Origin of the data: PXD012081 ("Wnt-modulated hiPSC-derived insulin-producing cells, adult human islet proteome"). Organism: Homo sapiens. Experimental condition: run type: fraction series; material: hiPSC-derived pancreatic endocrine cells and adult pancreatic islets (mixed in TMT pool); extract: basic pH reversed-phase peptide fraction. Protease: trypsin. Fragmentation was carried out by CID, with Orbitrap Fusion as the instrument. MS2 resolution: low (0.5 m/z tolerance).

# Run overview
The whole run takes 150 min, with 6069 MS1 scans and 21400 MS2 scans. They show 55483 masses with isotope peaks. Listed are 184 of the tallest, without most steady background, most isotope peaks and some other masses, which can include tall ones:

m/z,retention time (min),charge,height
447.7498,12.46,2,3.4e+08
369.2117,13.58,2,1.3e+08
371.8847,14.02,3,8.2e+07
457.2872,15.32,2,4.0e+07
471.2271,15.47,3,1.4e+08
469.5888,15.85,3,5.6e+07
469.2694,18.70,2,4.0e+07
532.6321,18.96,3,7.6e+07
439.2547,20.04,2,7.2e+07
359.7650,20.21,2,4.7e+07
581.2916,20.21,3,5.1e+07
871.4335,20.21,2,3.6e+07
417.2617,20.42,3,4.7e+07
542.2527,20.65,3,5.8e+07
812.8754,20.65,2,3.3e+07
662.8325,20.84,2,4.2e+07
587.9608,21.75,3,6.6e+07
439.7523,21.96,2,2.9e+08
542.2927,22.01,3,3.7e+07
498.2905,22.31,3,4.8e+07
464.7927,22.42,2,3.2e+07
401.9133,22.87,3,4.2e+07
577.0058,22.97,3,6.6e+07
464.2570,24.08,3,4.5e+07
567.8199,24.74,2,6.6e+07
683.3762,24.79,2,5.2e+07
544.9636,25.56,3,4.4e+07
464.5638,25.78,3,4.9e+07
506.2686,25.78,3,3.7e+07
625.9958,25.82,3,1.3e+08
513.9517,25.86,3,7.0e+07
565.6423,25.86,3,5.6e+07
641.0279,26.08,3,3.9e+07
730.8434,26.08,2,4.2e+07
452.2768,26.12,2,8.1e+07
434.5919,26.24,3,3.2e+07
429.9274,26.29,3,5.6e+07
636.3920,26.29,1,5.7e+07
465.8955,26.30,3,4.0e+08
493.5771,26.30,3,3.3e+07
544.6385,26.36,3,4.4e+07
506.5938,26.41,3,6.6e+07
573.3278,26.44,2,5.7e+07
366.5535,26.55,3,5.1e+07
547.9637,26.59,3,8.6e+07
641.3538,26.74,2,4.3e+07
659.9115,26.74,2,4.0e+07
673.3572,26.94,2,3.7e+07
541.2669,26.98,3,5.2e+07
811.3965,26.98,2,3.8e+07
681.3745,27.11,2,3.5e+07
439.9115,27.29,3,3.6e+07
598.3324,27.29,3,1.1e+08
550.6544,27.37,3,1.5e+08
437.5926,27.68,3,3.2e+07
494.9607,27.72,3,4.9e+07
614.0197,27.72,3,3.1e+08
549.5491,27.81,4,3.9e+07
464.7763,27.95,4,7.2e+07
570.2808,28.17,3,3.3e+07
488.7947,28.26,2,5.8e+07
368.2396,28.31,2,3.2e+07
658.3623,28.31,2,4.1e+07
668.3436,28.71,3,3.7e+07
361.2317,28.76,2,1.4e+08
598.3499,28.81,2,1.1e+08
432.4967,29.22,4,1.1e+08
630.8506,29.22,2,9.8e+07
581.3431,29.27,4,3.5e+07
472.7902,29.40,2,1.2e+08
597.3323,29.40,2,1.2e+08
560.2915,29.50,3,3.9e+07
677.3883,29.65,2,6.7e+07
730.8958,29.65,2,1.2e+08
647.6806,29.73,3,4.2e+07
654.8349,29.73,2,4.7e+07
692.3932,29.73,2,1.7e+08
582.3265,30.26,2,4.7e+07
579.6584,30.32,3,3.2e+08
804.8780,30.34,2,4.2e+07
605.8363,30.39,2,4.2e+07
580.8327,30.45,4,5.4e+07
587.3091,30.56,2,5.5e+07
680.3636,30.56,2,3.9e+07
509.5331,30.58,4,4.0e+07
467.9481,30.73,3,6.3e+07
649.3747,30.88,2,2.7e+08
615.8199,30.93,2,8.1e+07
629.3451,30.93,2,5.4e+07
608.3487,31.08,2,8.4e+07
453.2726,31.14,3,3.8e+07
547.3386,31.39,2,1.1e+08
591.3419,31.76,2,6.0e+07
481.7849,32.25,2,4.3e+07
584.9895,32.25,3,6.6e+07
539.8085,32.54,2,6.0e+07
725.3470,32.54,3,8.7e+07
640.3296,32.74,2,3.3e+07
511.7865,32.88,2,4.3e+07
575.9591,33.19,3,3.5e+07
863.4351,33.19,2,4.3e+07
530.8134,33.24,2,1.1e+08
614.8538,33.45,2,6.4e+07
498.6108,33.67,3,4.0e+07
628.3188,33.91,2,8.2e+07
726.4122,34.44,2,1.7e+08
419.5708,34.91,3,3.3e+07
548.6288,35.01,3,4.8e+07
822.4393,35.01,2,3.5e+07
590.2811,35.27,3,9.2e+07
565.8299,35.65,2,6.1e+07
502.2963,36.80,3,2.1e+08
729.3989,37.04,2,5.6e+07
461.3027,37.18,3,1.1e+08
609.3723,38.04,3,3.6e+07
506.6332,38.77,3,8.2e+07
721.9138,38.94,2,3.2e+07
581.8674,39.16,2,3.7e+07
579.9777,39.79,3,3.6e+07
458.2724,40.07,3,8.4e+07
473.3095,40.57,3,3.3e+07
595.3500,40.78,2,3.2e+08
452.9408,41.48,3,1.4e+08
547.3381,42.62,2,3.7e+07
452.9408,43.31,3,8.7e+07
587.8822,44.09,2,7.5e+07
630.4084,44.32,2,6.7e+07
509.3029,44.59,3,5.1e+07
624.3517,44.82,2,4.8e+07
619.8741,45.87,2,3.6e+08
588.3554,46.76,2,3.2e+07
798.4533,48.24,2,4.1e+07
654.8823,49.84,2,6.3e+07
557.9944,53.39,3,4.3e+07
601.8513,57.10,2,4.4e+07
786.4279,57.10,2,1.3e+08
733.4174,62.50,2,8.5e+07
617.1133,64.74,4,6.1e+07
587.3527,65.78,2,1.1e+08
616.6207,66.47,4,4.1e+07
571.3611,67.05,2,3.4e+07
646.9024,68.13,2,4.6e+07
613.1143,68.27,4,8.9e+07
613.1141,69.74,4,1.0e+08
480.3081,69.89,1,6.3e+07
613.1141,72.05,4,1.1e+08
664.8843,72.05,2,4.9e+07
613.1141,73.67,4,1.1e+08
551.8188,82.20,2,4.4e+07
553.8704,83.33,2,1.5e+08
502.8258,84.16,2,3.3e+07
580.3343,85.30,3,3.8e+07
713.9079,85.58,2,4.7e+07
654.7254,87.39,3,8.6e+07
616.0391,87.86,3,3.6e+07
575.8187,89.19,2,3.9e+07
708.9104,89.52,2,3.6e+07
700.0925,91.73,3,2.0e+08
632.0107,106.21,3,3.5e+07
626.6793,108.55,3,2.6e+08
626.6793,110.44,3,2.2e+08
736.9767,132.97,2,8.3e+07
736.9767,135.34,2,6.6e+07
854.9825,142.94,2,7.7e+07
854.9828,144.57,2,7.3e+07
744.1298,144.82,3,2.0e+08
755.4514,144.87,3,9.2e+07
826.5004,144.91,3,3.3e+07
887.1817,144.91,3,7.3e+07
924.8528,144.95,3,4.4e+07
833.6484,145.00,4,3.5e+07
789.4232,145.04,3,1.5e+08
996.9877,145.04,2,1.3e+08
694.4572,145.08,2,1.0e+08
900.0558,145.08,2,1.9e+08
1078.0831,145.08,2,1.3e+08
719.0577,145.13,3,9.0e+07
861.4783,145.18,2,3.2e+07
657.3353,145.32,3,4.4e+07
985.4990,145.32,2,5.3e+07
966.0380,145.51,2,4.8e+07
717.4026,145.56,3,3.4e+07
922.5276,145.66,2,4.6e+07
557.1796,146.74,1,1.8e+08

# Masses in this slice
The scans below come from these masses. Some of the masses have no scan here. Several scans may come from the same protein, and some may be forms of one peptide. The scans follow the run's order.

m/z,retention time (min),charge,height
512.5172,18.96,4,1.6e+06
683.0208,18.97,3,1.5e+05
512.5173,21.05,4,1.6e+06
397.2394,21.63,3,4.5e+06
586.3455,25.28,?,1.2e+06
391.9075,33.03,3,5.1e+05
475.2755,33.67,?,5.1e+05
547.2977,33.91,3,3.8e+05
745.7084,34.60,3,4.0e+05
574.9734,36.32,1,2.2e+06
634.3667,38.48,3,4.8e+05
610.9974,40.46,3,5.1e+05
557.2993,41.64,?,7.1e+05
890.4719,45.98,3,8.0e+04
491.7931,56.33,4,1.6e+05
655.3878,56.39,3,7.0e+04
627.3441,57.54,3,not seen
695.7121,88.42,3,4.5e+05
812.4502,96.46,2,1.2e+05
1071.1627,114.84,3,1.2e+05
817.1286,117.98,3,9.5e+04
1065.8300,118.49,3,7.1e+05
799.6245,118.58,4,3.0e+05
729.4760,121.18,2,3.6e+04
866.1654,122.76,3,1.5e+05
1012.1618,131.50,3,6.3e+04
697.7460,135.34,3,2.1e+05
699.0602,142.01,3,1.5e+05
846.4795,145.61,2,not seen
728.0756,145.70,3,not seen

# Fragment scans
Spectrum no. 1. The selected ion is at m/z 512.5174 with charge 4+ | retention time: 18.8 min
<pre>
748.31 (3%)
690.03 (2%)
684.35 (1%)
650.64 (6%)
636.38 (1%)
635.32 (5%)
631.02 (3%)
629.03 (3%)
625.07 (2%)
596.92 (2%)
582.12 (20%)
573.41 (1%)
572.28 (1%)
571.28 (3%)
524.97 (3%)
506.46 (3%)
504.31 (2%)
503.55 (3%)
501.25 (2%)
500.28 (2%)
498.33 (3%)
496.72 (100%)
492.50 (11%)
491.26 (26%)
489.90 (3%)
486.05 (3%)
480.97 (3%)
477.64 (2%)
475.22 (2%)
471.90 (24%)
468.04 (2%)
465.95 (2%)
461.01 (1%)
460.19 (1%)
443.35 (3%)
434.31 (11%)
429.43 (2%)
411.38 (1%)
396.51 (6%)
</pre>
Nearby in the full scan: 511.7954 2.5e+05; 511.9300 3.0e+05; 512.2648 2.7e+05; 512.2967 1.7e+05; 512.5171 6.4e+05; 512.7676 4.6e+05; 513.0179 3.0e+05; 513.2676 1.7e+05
Fragment ions: b6-H2O++ = 491.26; y9+++ = 471.90; y7++ = 582.12; y8+++ or b5-H2O++ = 434.31; y8++ = 650.64; b3+ = 635.32; b8++ = 629.03; b2+ = 506.46; b4+ = 748.31; y6++ = 524.97; b3+ 13C = 636.38
Sequence: (+229.16)-M(+15.99)EELHNQEMQK(+229.16)R, 98%

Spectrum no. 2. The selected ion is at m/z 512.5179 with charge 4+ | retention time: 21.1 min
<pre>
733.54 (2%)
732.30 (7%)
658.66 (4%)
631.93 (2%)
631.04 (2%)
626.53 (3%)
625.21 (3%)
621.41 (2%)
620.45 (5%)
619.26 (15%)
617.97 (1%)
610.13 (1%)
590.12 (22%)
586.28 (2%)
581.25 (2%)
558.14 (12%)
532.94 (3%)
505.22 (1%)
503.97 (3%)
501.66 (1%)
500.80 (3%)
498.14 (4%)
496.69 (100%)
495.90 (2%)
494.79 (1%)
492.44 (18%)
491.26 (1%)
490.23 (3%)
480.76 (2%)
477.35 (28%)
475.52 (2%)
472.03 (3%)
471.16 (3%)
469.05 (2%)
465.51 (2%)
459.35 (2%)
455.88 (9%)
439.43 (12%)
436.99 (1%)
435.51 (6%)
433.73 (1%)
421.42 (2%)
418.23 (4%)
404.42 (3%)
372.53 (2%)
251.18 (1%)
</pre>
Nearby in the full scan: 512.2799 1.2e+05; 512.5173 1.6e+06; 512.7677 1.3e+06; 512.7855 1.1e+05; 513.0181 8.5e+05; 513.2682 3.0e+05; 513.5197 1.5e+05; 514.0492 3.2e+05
Fragment ions: y9+++ = 477.35; y7++ = 590.12; b6++ = 492.44; b3+ = 619.26; y8+++ = 439.43; b4+ = 732.30; b3+ 13C = 620.45; y6++ = 532.94; b2+ = 490.23; b2+ 13C = 491.26
Sequence: (+229.16)-MEELHNQEM(+15.99)QK(+229.16)R, 99%

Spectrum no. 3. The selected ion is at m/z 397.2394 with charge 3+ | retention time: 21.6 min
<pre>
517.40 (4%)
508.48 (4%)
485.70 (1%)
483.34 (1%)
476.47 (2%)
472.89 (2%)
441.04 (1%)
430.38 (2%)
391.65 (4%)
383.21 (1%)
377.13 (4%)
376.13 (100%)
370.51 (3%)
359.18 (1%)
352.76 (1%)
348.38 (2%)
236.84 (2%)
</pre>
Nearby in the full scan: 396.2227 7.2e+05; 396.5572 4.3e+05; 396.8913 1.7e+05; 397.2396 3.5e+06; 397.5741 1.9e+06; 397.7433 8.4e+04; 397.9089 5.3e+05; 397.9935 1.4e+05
Fragment ions: b7++ = 508.48; b6++ = 472.89
Sequence: (+229.16)-RNLM(+15.99)ALAR, 90%

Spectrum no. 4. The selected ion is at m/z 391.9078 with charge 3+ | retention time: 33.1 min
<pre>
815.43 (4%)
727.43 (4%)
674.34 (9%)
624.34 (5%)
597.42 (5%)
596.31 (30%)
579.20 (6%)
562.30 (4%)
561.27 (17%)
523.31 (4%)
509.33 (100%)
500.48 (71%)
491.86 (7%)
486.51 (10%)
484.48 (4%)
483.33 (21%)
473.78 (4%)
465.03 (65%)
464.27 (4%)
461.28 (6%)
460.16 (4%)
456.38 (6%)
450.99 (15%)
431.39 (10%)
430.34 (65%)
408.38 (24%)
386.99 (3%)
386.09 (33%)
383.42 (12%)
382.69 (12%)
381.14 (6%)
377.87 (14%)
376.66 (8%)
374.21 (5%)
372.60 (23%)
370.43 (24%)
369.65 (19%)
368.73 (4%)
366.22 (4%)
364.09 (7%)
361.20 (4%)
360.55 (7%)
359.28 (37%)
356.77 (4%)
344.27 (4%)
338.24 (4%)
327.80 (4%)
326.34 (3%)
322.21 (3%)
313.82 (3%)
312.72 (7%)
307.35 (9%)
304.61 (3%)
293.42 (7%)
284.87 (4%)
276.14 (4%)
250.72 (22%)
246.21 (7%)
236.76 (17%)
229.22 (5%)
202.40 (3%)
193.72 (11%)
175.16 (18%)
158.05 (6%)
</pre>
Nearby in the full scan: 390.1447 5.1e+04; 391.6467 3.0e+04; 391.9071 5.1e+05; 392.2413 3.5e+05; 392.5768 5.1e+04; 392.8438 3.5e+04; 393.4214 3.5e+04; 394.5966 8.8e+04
Fragment ions: b7++ or b2+ = 500.48; b6++ = 465.03; y4+ = 430.34; y3+ = 359.28; prec-H2O+++ = 386.09; b3-NH3+ = 596.31; b5++ = 408.38; b4++ = 372.60; b2++ = 250.72; b2-NH3+ = 483.33; y1+ = 175.16; y5+ = 561.27; b1++ = 193.72; y4+ 13C = 431.39; y6+ = 674.34; b3++ = 307.35; y2+ = 246.21; b3-NH3+ 13C = 597.42; b2-NH3+ 13C = 484.48; y5+ 13C = 562.30; b5+ = 815.43
Sequence: (+229.16)-RNLMALAR, 99%

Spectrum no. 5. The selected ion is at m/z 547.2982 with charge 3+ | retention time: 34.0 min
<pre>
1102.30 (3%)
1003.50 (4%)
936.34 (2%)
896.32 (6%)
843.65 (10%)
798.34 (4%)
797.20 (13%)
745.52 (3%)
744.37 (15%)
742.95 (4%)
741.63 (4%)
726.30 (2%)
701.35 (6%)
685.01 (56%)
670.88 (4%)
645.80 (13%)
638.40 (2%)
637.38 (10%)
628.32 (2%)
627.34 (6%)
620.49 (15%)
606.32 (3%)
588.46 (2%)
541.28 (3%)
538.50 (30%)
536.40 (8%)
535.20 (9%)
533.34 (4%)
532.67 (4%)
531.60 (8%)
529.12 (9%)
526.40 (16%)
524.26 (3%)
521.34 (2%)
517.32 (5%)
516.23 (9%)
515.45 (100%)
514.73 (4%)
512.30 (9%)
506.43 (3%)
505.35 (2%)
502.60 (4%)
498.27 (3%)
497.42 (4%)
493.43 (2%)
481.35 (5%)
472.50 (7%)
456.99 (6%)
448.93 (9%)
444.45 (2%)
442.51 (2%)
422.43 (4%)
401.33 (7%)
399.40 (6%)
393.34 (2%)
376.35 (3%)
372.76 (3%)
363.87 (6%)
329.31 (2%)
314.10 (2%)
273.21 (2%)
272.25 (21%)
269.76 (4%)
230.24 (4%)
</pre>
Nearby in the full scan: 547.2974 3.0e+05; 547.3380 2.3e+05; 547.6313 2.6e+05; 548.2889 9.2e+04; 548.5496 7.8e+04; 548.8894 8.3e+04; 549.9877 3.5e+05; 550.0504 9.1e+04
Fragment ions: b10++ = 685.01; y4+ = 538.50; y2+ = 272.25; b3-H2O+ = 526.40; b5+ = 744.37; b9++ = 620.49; y6+ = 797.20; y5+ = 637.38; b6+ = 843.65; y7++ = 448.93; y3+ = 401.33; y6++ = 399.40; y6+ 13C = 798.34; b7+ = 1003.50; b5+ 13C = 745.52; y4-NH3+ = 521.34; y5+ 13C = 638.40
Sequence: (+229.16)-QVSTVVC(+57.02)VHEPR, 99%

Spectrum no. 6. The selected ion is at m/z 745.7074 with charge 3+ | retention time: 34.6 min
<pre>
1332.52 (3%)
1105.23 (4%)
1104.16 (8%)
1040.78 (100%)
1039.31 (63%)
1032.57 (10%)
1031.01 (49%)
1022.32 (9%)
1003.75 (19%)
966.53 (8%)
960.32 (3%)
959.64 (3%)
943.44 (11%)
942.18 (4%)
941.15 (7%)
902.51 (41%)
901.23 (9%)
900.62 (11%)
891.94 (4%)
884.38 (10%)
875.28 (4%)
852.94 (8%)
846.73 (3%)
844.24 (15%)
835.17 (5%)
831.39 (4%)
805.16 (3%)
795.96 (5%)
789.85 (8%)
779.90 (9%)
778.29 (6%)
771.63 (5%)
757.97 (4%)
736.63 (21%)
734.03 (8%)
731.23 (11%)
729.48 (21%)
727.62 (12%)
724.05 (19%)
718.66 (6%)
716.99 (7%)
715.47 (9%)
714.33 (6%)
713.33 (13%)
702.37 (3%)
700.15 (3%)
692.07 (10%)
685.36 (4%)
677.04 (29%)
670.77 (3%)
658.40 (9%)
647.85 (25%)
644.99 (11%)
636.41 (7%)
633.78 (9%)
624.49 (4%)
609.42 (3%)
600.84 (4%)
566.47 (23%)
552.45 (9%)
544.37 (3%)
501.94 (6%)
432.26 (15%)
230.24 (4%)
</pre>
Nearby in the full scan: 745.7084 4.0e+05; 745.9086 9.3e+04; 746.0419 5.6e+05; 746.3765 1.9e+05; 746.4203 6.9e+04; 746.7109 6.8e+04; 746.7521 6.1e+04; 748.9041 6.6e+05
Fragment ions: b13++ = 1031.01; y12++ = 902.51; y5+ = 677.04; b7++ = 647.85; b6++ = 566.47; b8++ = 729.48; b4+ = 644.99; b11++ = 900.62; b13-NH3++ or b13-H2O++ = 1022.32; y8++ = 552.45; b9++ = 779.90; y11++ = 852.94; y8+ = 1104.16; b12++ = 966.53; y7+ = 941.15; y6+ = 778.29; y10++ = 795.96; y7+ 13C = 942.18; y8+ 13C = 1105.23; b11-H2O++ = 891.94; y13++ = 959.64
Sequence: (+229.16)-SDVNK(+229.16)EYYTQNMER, 99%

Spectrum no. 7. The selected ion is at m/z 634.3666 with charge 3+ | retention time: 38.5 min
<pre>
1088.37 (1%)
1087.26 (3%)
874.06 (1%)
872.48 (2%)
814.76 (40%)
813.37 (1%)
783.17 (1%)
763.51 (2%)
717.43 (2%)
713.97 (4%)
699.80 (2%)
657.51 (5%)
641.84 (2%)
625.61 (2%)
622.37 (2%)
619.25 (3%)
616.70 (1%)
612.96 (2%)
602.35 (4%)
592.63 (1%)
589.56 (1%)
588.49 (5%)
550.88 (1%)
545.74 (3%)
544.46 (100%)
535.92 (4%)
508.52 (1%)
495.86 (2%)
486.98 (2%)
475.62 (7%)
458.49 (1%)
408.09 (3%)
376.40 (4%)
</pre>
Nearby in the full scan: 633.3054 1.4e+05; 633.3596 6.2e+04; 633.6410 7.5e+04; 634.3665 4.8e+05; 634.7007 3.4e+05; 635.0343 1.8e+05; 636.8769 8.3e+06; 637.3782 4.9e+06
Fragment ions: b9++ = 544.46; y5+ = 814.76; y2+ = 475.62; b11++ = 657.51; y3+ = 588.49; y1+ = 376.40; b12++ = 713.97; y5++ = 408.09; b8++ = 486.98; y3+ 13C = 589.56
Sequence: (+229.16)-RGSLSNAGDPEIVK(+229.16), 99%

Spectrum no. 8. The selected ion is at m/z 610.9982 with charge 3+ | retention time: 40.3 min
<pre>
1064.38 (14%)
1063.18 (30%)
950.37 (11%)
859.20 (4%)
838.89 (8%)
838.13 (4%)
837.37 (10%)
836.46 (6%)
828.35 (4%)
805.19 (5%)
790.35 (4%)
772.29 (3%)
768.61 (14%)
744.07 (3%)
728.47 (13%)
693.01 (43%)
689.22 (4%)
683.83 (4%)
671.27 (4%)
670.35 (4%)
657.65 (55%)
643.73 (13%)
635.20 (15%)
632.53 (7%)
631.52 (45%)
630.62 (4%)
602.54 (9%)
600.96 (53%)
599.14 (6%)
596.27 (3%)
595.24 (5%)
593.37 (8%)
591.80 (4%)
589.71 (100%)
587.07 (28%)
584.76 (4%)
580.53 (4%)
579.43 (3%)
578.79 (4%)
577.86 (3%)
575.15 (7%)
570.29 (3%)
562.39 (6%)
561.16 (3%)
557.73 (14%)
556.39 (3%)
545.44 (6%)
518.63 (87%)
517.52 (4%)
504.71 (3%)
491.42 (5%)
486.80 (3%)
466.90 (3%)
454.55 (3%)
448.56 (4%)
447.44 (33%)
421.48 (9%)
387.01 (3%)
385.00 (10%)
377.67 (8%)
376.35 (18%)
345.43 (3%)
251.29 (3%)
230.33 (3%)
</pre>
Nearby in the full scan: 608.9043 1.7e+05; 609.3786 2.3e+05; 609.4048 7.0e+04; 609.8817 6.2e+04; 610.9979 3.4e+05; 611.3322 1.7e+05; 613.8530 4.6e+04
Fragment ions: y3+ = 518.63; b10++ = 657.65; b9++ = 600.96; y4+ = 631.52; b11++ = 693.01; y2+ = 447.44; y1+ = 376.35; y10-H2O++ = 635.20; y5+ = 768.61; b12++ = 728.47; y10++ = 643.73; b7+ = 950.37; y5++ = 385.00; b4+ = 602.54; y4+ 13C = 632.53; b3+ = 545.44; y2+ 13C = 448.56; b6+ = 790.35; y12++ = 744.07
Sequence: (+229.16)-DAEGSTC(+57.02)LHLAAK(+229.16), 99%

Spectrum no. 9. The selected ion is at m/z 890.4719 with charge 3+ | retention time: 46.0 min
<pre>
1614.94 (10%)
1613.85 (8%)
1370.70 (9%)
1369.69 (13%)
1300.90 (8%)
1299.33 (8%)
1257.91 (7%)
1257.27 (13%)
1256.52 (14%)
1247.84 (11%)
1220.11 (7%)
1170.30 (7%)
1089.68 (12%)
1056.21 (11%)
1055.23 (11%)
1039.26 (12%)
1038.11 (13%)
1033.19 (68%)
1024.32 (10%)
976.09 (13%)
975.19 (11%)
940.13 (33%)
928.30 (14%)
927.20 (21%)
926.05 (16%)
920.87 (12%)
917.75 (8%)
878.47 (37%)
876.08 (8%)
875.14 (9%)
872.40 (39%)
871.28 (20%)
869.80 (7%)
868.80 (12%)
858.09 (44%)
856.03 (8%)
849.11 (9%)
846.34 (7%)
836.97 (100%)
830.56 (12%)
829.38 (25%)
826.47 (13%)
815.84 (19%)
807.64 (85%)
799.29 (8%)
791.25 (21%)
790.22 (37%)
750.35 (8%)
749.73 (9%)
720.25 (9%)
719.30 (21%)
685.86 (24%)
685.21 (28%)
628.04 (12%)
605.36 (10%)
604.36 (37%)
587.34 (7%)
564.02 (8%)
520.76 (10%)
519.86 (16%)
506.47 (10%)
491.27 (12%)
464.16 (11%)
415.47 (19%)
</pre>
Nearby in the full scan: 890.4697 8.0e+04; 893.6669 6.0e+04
Fragment ions: b10++ = 807.64; b14++ = 1033.19; y15++ = 872.40; y7+ = 790.22; y5+ = 604.36; b12++ = 940.13; b8++ = 685.21; b3+ = 829.38; y7+ 13C = 791.25; y6+ = 719.30; y8+ = 927.20; b11++ = 871.28; y14++ = 815.84; b3++ = 415.47; y8+ 13C = 928.30; b8+ = 1369.69; y4+ = 491.27; b7++ = 628.04; b3+ 13C = 830.56; b15++ = 1089.68; y16++ = 920.87; y9+ = 1055.23; y8++ or b4++ = 464.16; b18++ = 1247.84; y5+ 13C = 605.36; b9++ = 749.73; y6+ 13C = 720.25; b8+ 13C = 1370.70; b6++ = 564.02; b10+ = 1613.85; y11+ = 1299.33; y10+ = 1170.30; b1+ = 587.34
Sequence: (+229.16)-K(+229.16)LEPLSQDEDQHADLTQSR isolated at M+1, 99%

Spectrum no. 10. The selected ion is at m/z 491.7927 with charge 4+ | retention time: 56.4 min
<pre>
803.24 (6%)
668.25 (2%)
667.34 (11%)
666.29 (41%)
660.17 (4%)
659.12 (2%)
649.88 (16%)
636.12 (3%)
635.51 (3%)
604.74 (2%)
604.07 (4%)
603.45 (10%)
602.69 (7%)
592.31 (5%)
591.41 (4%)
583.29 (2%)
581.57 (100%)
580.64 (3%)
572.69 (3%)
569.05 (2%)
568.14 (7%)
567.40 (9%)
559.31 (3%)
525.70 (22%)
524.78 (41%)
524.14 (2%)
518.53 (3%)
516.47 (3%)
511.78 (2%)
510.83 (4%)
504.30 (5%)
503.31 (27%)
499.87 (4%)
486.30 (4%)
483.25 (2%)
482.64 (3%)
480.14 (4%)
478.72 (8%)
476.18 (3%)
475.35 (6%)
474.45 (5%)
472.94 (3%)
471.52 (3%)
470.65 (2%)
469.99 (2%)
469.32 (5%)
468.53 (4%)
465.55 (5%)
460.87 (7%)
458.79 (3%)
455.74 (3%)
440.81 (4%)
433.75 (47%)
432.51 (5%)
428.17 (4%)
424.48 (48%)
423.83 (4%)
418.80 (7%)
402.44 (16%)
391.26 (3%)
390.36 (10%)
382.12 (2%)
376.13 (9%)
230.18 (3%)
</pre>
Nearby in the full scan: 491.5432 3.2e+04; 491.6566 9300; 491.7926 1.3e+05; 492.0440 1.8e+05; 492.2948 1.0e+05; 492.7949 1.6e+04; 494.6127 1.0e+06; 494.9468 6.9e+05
Fragment ions: b6++ = 581.57; b7+++ = 433.75; b5++ = 524.78; y5+ = 666.29; y4+ = 503.31; y6++ = 402.44; b7++ = 649.88; y5+ 13C = 667.34; y3+ = 390.36; b2++ = 376.13; y4+ 13C = 504.30; y3+ 13C = 391.26
Sequence: (+229.16)-K(+229.16)YLGQLHYLQSR, 99%

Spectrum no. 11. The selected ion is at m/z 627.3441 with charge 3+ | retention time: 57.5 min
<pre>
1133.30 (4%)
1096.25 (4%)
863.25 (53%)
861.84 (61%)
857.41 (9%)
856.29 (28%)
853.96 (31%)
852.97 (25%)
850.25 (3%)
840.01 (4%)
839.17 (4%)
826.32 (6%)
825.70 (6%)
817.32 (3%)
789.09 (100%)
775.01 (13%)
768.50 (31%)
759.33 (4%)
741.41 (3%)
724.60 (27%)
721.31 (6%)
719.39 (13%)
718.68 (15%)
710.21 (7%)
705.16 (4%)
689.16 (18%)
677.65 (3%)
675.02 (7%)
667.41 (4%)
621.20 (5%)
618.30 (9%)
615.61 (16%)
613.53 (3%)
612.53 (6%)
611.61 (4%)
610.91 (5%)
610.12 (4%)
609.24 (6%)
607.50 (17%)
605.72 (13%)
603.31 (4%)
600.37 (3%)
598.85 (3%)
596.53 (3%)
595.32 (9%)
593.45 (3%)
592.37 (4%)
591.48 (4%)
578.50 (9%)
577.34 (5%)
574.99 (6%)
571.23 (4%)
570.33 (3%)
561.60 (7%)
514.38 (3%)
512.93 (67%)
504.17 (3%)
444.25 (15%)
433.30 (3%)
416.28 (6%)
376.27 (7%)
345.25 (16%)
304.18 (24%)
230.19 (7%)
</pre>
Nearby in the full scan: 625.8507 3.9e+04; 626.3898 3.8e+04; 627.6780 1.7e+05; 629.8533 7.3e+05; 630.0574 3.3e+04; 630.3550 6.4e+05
Fragment ions: b10++ = 789.09; y6++ or y11+++ = 512.93; y11++ = 768.50; b6+ = 856.29; b9++ = 724.60; y2+ = 304.18; b8++ = 689.16; b7++ = 607.50; b1+ = 345.25; b2+ = 444.25; y10++ = 718.68; y8-NH3++ or y8-H2O++ = 618.30; b6+ 13C = 857.41; y5+ = 667.41; y7++ = 570.33; y4+ = 504.17; b5+ = 741.41; y3+ = 433.30
Sequence: (+229.16)-DVPSLDK(+229.16)YAEER, 99%

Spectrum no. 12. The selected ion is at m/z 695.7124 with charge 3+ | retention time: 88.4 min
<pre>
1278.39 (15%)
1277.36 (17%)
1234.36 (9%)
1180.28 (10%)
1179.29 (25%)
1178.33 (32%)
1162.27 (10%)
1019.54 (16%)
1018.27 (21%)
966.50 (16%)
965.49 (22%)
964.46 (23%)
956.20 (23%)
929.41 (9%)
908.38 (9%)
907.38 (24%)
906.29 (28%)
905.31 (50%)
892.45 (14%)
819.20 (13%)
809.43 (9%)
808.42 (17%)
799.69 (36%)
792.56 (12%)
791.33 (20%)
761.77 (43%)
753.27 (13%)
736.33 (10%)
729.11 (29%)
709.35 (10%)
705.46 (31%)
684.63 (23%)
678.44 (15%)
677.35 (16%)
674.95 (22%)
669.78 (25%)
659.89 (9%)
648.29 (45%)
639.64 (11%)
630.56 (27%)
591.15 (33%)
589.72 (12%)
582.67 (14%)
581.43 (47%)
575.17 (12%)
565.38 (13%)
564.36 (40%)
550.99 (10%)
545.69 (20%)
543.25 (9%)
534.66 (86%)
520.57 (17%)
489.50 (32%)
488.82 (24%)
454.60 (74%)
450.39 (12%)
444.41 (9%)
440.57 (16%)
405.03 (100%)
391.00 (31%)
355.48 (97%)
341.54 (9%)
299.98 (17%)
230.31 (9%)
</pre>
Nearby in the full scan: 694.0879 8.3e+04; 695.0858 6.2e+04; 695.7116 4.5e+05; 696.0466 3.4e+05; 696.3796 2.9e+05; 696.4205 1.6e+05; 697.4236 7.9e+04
Fragment ions: b5++ = 405.03; b4++ = 355.48; b7++ = 534.66; b6++ = 454.60; y7+ = 905.31; b9++ = 648.29; b11++ = 761.77; y4+ = 564.36; b8++ = 591.15; y9+ = 1178.33; y7+ 13C = 906.29; y9+ 13C = 1179.29; b14++ = 956.20; y8+ = 1018.27; y6+ = 791.33; y10+ = 1277.36; b5+ = 808.42; y5+ = 677.35; y10+ 13C = 1278.39; y4+ 13C = 565.38; y9++ = 589.72; b4+ = 709.35; b5+ 13C = 809.43
Sequence: (+229.16)-LTHQVVC(+57.02)INNINFQR, 99%

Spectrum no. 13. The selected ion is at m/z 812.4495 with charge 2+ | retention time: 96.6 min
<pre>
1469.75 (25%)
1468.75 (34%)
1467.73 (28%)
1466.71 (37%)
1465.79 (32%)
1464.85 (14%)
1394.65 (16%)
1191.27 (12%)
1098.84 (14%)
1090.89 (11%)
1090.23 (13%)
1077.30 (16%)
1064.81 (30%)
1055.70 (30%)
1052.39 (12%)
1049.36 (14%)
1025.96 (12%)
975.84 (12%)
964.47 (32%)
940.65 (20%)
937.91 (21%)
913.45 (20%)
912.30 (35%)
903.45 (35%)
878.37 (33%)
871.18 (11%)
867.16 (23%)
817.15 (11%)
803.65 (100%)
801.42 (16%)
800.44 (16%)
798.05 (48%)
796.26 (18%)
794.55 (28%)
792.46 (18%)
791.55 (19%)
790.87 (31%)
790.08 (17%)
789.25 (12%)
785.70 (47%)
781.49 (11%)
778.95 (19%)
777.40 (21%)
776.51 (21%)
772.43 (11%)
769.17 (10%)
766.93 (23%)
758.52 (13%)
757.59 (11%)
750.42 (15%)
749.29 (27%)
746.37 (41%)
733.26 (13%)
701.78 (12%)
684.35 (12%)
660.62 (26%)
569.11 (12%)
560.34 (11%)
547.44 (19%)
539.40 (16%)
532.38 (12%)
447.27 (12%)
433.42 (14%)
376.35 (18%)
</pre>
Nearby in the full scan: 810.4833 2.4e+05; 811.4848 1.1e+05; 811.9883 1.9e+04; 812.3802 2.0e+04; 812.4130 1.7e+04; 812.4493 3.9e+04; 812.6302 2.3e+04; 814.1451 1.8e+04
Fragment ions: prec-H2O++ = 803.65; b5+ = 746.37; y6+ = 878.37; b7+ = 964.47; y8+ = 1064.81; y4+ or y10-H2O++ = 660.62; y3+ = 547.44; y1+ = 376.35; y2+ = 433.42; b2+ = 447.27; a3+ = 532.38; b3+ = 560.34
Sequence: (+229.16)-GC(+57.02)LGEAFLNGK(+229.16), 99%

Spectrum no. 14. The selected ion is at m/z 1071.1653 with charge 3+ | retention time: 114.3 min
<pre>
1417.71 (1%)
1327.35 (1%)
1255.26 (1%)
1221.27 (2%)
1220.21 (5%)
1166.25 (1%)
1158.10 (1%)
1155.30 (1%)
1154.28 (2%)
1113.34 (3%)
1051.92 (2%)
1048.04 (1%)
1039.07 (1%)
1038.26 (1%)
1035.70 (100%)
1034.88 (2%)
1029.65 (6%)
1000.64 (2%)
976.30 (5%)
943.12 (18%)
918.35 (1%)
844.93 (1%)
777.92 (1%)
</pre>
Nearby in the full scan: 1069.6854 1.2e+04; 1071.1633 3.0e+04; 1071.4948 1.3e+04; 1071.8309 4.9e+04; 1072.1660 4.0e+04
Fragment ions: no ion series assigned
Sequence: no reliable match

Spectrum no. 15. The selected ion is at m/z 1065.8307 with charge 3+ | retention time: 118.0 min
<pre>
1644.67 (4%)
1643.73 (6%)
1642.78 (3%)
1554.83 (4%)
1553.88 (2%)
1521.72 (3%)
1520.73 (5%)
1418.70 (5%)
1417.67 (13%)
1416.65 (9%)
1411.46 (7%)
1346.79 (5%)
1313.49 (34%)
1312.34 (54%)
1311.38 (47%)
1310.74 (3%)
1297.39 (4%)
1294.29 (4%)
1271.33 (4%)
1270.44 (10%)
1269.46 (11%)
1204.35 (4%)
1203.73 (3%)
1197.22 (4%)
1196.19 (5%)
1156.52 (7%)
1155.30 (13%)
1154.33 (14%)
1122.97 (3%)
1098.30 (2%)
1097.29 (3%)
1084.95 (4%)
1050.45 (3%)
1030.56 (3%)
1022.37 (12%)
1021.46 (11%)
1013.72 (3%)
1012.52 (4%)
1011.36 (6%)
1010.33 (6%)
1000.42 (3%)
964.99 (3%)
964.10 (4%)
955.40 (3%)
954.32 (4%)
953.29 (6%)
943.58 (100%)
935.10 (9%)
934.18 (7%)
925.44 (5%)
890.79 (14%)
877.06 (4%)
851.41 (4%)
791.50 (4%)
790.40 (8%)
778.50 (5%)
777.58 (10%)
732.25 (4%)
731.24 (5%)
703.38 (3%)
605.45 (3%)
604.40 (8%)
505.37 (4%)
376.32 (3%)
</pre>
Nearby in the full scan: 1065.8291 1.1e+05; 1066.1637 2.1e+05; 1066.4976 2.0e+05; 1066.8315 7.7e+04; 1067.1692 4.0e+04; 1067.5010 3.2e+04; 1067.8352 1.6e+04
Fragment ions: b10+ = 1311.38; b14++ = 890.79; y9+ = 1154.33; b16++ = 1021.46; y10+ = 1269.46; y10+ 13C = 1270.44; y12++ = 777.58; y11+ = 1416.65; y5+ = 790.40; y3+ = 604.40; y7+ = 1010.33; b9+ = 1196.19; y5+ 13C = 791.50; b9+ 13C = 1197.22; b10-NH3+ = 1294.29; y4+ = 703.38; y8+ = 1097.29; y16++ = 1000.42; y3+ 13C = 605.45; y8+ 13C = 1098.30
Sequence: (+229.16)-GC(+57.02)FGSSQNEDPSFHFDGSGYSVVEK(+229.16), 99%

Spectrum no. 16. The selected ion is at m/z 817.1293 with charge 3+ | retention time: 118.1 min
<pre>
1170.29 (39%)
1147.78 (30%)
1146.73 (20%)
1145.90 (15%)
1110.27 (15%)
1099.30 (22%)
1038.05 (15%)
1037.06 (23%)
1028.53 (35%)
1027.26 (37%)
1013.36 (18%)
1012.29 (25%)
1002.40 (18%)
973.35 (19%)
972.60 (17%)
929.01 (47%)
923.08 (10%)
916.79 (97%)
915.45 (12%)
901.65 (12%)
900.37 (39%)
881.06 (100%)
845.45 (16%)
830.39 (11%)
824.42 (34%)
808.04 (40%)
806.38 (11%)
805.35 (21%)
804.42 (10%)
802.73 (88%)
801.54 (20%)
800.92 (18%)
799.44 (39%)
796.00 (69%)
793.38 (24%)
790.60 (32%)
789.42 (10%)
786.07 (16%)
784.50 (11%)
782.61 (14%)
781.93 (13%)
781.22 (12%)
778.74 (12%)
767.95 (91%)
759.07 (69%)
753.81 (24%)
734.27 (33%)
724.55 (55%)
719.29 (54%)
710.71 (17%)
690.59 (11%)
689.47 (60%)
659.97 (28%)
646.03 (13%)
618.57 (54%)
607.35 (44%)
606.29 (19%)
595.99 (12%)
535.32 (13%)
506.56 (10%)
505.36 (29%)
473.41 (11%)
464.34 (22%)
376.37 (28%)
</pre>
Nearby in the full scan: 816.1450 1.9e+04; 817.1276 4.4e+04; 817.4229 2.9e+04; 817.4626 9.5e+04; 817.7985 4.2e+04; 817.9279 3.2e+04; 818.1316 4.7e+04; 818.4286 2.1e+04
Fragment ions: b13++ = 881.06; b14++ = 916.79; b11++ = 767.95; y5+ = 802.73; b11-H2O++ = 759.07; y4+ = 689.47; b10++ = 724.55; y3+ = 618.57; b12++ = 824.42; y2+ = 505.36; b9++ = 659.97; y1+ = 376.37; b15++ = 973.35; b8++ = 595.99; y4+ 13C = 690.59; y2+ 13C = 506.56
Sequence: (+229.16)-YERDVVAQQESILALEK(+229.16), 99%

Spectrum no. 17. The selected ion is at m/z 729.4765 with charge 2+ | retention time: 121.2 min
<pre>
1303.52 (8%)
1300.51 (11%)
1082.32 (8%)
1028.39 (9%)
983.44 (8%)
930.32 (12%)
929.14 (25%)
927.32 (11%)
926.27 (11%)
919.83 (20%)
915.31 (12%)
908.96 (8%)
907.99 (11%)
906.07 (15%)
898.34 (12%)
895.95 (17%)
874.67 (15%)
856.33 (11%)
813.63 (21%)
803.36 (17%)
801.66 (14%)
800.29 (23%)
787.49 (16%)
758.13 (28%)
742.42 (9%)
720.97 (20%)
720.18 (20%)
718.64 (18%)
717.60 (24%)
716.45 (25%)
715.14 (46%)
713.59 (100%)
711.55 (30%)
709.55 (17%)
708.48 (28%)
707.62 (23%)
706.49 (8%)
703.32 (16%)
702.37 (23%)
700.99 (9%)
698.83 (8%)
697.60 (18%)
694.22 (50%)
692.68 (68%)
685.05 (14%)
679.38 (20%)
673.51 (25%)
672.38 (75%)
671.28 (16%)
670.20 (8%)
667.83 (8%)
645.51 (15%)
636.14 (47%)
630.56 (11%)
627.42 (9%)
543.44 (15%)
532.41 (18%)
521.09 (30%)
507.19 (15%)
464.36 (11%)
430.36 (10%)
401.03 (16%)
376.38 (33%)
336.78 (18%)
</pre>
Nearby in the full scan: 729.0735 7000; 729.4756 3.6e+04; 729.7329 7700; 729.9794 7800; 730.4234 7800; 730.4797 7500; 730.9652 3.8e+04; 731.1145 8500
Fragment ions: y1+ = 376.38; y5+ = 716.45; b6+ = 813.63; y3+ = 532.41; y6+ = 787.49; y4+ = 645.51; b3+ = 543.44; b2+ = 430.36; y4-H2O+ = 627.42; b5+ = 742.42
Sequence: (+229.16)-TVLQAALGVK(+229.16), 99%

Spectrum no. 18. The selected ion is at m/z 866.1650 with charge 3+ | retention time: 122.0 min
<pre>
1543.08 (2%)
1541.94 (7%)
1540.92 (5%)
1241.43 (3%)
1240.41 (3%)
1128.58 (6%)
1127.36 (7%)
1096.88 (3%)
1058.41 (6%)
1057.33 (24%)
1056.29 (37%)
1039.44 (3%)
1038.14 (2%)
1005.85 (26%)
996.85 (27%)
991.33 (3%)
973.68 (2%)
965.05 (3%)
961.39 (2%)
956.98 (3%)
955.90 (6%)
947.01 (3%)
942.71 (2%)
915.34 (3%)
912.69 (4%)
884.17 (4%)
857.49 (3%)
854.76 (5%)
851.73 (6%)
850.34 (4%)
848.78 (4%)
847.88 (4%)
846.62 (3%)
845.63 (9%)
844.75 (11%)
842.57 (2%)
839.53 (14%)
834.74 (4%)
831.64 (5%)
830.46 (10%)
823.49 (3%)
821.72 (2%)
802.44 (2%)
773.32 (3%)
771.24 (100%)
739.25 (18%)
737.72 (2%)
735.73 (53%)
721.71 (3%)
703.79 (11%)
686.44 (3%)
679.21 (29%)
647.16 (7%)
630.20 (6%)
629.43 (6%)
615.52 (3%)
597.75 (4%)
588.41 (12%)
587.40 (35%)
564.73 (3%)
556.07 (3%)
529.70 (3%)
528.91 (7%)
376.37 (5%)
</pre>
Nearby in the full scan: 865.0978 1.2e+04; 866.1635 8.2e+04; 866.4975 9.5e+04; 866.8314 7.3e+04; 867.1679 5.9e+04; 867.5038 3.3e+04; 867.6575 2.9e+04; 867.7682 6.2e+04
Fragment ions: b9++ = 771.24; b8++ = 735.73; y8+ = 1056.29; y3+ or b1+ = 587.40; b7++ = 679.21; y16++ or b14++ = 1005.85; y8+ 13C = 1057.33; y6+ = 830.46; y8++ = 528.91; b6++ = 629.43; b9+ = 1540.92; y1+ = 376.37; y6+ 13C = 831.64; b11++ = 884.17; b12++ = 912.69; y5+ = 773.32; y4+ = 686.44
Sequence: (+229.16)-K(+229.16)FM(+15.99)QTFVLAPEGSVPNK(+229.16), 99%

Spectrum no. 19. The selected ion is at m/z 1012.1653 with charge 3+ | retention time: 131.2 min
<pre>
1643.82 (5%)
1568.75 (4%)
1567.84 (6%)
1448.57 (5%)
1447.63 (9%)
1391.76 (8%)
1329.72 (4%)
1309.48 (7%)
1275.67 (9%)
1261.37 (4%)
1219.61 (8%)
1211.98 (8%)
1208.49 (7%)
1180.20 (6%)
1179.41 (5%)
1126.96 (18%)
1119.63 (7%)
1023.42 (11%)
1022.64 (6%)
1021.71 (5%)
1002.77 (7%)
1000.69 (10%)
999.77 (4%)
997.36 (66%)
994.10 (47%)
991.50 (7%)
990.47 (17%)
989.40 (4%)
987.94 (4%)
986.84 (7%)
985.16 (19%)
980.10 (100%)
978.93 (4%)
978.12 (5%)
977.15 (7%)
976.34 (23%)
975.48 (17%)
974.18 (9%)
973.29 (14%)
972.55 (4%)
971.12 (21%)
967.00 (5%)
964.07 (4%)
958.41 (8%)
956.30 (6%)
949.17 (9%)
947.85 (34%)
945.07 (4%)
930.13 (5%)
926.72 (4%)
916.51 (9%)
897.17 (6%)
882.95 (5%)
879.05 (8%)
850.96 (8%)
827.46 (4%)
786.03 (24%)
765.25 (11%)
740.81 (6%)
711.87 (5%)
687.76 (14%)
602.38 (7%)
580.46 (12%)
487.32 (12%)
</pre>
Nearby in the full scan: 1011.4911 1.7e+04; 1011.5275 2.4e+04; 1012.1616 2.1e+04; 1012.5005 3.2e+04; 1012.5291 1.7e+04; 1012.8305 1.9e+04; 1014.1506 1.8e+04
Fragment ions: y11++ = 786.03; y18++ = 1126.96; b9-NH3+ = 975.48; y6+ = 973.29; y9++ = 687.76; y2-H2O+ or y6++ = 487.32; y7++ = 580.46; b7-NH3+ = 765.25; y6+ 13C = 974.18; b14-NH3+ = 1447.63; y20++ = 1219.61; y13++ = 879.05; y3+ = 602.38; b16-NH3+ = 1643.82; b14-NH3+ 13C = 1448.57
Sequence: C(+57.02)LHSVGQPLTGQGEPVSQWPC(+57.02)NPEK(+229.16), 90%

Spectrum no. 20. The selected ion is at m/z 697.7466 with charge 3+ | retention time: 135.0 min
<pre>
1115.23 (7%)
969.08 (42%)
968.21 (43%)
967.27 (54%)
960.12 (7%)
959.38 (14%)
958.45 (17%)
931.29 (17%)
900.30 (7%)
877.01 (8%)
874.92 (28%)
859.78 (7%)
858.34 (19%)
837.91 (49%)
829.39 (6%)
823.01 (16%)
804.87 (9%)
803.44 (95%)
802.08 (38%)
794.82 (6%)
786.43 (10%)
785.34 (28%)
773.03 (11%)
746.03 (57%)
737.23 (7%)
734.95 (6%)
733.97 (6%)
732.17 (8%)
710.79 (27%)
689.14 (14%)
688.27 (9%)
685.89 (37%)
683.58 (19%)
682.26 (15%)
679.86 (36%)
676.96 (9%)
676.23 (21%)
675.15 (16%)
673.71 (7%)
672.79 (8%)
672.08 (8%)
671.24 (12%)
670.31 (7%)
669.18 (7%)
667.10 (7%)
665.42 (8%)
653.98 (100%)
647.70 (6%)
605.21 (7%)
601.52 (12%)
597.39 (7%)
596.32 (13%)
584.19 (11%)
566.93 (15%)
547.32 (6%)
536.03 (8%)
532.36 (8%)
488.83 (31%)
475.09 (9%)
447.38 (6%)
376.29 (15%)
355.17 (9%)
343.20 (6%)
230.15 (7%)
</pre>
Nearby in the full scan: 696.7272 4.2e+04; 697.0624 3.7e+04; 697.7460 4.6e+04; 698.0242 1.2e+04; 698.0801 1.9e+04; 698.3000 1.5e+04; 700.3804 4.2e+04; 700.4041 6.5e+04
Fragment ions: b7++ = 653.98; b9++ = 746.03; b11++ = 837.91; b4++ = 488.83; y7+ = 785.34; y13++ = 874.92; b8++ = 710.79; b6++ = 596.32; y5+ = 601.52; y7+ 13C = 786.43; b5++ = 532.36; b1+ = 343.20
Sequence: (+229.16)-IFK(+229.16)ESQDLAIAIER, 99%

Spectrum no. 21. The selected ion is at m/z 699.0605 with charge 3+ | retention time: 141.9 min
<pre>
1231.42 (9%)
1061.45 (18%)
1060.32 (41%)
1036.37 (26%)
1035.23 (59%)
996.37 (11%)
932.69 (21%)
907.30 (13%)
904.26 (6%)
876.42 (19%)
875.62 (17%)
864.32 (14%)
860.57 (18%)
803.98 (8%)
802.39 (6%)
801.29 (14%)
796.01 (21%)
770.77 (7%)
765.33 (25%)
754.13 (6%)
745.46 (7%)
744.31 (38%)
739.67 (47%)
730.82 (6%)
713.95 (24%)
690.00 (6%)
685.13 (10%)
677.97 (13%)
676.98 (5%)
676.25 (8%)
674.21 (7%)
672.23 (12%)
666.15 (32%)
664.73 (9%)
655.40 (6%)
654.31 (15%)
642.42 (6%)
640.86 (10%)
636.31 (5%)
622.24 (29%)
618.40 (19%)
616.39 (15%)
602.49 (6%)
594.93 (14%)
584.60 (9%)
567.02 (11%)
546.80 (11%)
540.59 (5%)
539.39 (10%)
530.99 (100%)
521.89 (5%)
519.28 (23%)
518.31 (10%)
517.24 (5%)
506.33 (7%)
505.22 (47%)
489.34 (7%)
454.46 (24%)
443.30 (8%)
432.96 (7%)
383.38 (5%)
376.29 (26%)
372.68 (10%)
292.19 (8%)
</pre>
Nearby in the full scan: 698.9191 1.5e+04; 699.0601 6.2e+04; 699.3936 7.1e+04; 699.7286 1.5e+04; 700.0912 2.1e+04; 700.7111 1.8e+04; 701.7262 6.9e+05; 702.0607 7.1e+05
Fragment ions: y7++ = 530.99; b7+ = 1035.23; y2+ = 505.22; b11++ = 739.67; y7+ = 1060.32; b5+ = 744.31; b10++ = 666.15; y1+ = 376.29; b7+ 13C = 1036.37; y4+ = 765.33; b3+ = 519.28; b12++ = 796.01; y3+ = 618.40; y7+ 13C = 1061.45; b13++ = 860.57; b9++ or b4+ = 616.39; y8++ = 594.93; y5+ = 864.32; b6+ = 907.30; b8++ = 567.02; b7++ = 518.31; b9+ = 1231.42; y9++ = 676.25; y5++ = 432.96; b5+ 13C = 745.46; y2+ 13C = 506.33; y7-H2O++ = 521.89; y4++ = 383.38
Sequence: (+229.16)-AAFPQYQPVVM(+15.99)LEK(+229.16), 99%

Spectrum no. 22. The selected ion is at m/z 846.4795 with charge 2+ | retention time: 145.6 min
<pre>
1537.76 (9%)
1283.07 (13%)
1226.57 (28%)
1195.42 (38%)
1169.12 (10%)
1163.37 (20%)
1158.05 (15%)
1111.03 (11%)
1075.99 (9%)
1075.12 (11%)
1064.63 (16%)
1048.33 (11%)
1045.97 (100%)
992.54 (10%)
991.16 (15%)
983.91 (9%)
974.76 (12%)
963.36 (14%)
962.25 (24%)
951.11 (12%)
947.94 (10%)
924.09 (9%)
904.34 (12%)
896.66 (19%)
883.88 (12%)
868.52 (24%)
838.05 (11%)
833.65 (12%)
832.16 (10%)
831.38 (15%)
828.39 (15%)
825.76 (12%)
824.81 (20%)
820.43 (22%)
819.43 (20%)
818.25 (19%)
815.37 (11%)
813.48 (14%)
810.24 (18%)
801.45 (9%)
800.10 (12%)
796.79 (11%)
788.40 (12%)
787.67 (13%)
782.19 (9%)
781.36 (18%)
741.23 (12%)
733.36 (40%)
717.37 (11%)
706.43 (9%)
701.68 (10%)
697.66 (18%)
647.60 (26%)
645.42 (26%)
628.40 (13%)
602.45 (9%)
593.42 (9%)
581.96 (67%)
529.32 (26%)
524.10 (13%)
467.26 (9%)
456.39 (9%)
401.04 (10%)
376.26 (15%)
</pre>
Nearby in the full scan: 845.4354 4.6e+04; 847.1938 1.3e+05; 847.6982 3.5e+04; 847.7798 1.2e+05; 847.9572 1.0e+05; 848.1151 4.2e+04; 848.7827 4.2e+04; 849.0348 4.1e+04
Fragment ions: y10++ = 581.96; b3+ = 529.32; y10+ = 1163.37; y9+ = 1064.63; b4+ = 628.40; b5+ = 741.23; b6+ = 904.34; y7+ = 788.40; b8+ = 1048.33
Sequence: (+229.16)-LADVLYSGLENIR, 99%

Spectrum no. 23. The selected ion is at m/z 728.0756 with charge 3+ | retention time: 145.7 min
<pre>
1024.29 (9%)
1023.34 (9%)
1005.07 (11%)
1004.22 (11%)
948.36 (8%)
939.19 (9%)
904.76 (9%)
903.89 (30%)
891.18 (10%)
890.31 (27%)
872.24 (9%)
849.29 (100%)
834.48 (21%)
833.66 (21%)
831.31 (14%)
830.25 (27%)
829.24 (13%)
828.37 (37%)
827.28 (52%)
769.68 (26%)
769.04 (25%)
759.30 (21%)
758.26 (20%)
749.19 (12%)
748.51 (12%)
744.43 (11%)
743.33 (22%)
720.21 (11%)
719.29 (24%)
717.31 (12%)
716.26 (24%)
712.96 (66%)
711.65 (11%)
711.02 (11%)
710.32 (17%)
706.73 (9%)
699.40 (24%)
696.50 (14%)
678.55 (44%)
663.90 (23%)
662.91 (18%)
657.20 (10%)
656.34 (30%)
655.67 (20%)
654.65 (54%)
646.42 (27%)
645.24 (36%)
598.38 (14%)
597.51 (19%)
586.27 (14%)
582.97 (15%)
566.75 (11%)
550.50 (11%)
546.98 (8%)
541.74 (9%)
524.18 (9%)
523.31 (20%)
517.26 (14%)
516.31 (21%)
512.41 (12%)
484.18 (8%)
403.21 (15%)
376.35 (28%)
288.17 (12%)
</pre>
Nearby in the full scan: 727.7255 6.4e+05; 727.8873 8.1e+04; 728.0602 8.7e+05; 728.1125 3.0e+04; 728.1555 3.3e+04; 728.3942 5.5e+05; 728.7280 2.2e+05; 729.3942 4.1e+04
Fragment ions: b11++ = 712.96; y5+ = 645.24; b10++ = 656.34; b12++ = 769.68; b4+ = 699.40; y4+ = 516.31; y6+ = 758.26; y3+ = 403.21; b3+ = 586.27; y2+ = 288.17; b8-H2O++ = 546.98; b15++ = 948.36
Sequence: (+229.16)-EQVLQ(+0.98)PVSAELLELDIR, 40%

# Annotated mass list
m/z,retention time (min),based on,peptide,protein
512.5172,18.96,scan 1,(+229.16)-M(+15.99)EELHNQEMQK(+229.16)R,SFPQ
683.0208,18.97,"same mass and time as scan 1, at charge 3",(+229.16)-M(+15.99)EELHNQEMQK(+229.16)R,SFPQ
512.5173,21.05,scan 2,(+229.16)-MEELHNQEM(+15.99)QK(+229.16)R,SFPQ
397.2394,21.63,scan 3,(+229.16)-RNLM(+15.99)ALAR,VAT1
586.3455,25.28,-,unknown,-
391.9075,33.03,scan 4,(+229.16)-RNLMALAR,VAT1
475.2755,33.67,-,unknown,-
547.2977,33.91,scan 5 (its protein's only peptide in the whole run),(+229.16)-QVSTVVC(+57.02)VHEPR,NAGPA (rests on one peptide)
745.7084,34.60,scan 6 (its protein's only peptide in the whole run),(+229.16)-SDVNK(+229.16)EYYTQNMER,RBM22 (rests on one peptide)
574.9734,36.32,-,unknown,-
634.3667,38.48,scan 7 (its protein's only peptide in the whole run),(+229.16)-RGSLSNAGDPEIVK(+229.16),NRDC (rests on one peptide)
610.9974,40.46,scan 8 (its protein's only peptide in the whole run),(+229.16)-DAEGSTC(+57.02)LHLAAK(+229.16),EHMT1 (rests on one peptide)
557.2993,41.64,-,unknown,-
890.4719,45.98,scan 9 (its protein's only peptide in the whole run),(+229.16)-K(+229.16)LEPLSQDEDQHADLTQSR isolated at M+1,DHPS (rests on one peptide)
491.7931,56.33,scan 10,(+229.16)-K(+229.16)YLGQLHYLQSR,PTPN23
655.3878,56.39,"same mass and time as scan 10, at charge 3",(+229.16)-K(+229.16)YLGQLHYLQSR,PTPN23
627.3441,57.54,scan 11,(+229.16)-DVPSLDK(+229.16)YAEER,GTF2H4
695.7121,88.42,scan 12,(+229.16)-LTHQVVC(+57.02)INNINFQR,TAF2
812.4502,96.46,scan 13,(+229.16)-GC(+57.02)LGEAFLNGK(+229.16),LAMA1
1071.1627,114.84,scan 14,unknown,-
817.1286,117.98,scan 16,(+229.16)-YERDVVAQQESILALEK(+229.16),TAF2
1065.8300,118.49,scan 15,(+229.16)-GC(+57.02)FGSSQNEDPSFHFDGSGYSVVEK(+229.16),LAMA1
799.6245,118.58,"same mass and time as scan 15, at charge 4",(+229.16)-GC(+57.02)FGSSQNEDPSFHFDGSGYSVVEK(+229.16),LAMA1
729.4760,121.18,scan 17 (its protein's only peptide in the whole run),(+229.16)-TVLQAALGVK(+229.16),ALS2 (rests on one peptide)
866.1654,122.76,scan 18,(+229.16)-K(+229.16)FM(+15.99)QTFVLAPEGSVPNK(+229.16),G3BP2
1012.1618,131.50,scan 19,C(+57.02)LHSVGQPLTGQGEPVSQWPC(+57.02)NPEK(+229.16),PCK2
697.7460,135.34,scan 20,(+229.16)-IFK(+229.16)ESQDLAIAIER,LAMA1
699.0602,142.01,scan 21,(+229.16)-AAFPQYQPVVM(+15.99)LEK(+229.16),CEMIP2
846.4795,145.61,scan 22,(+229.16)-LADVLYSGLENIR,LAMA1
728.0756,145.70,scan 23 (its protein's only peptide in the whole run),(+229.16)-EQVLQ(+0.98)PVSAELLELDIR (only a guess),"GNL1, if the peptide is right (rests on one peptide)"

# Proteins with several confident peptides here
- Scans 12 and 16: 2 peptides of Transcription initiation factor TFIID subunit 2 (TAF2, Q6P1X5). These scans cover residues 28-42 and 655-671 of its 1199 residues.
- Scans 13, 15, 20 and 22: 4 peptides of Laminin subunit alpha-1 (LAMA1, P25391). These scans cover residues 1650-1663, 1881-1893, 2270-2280 and 2296-2320 of its 3075 residues.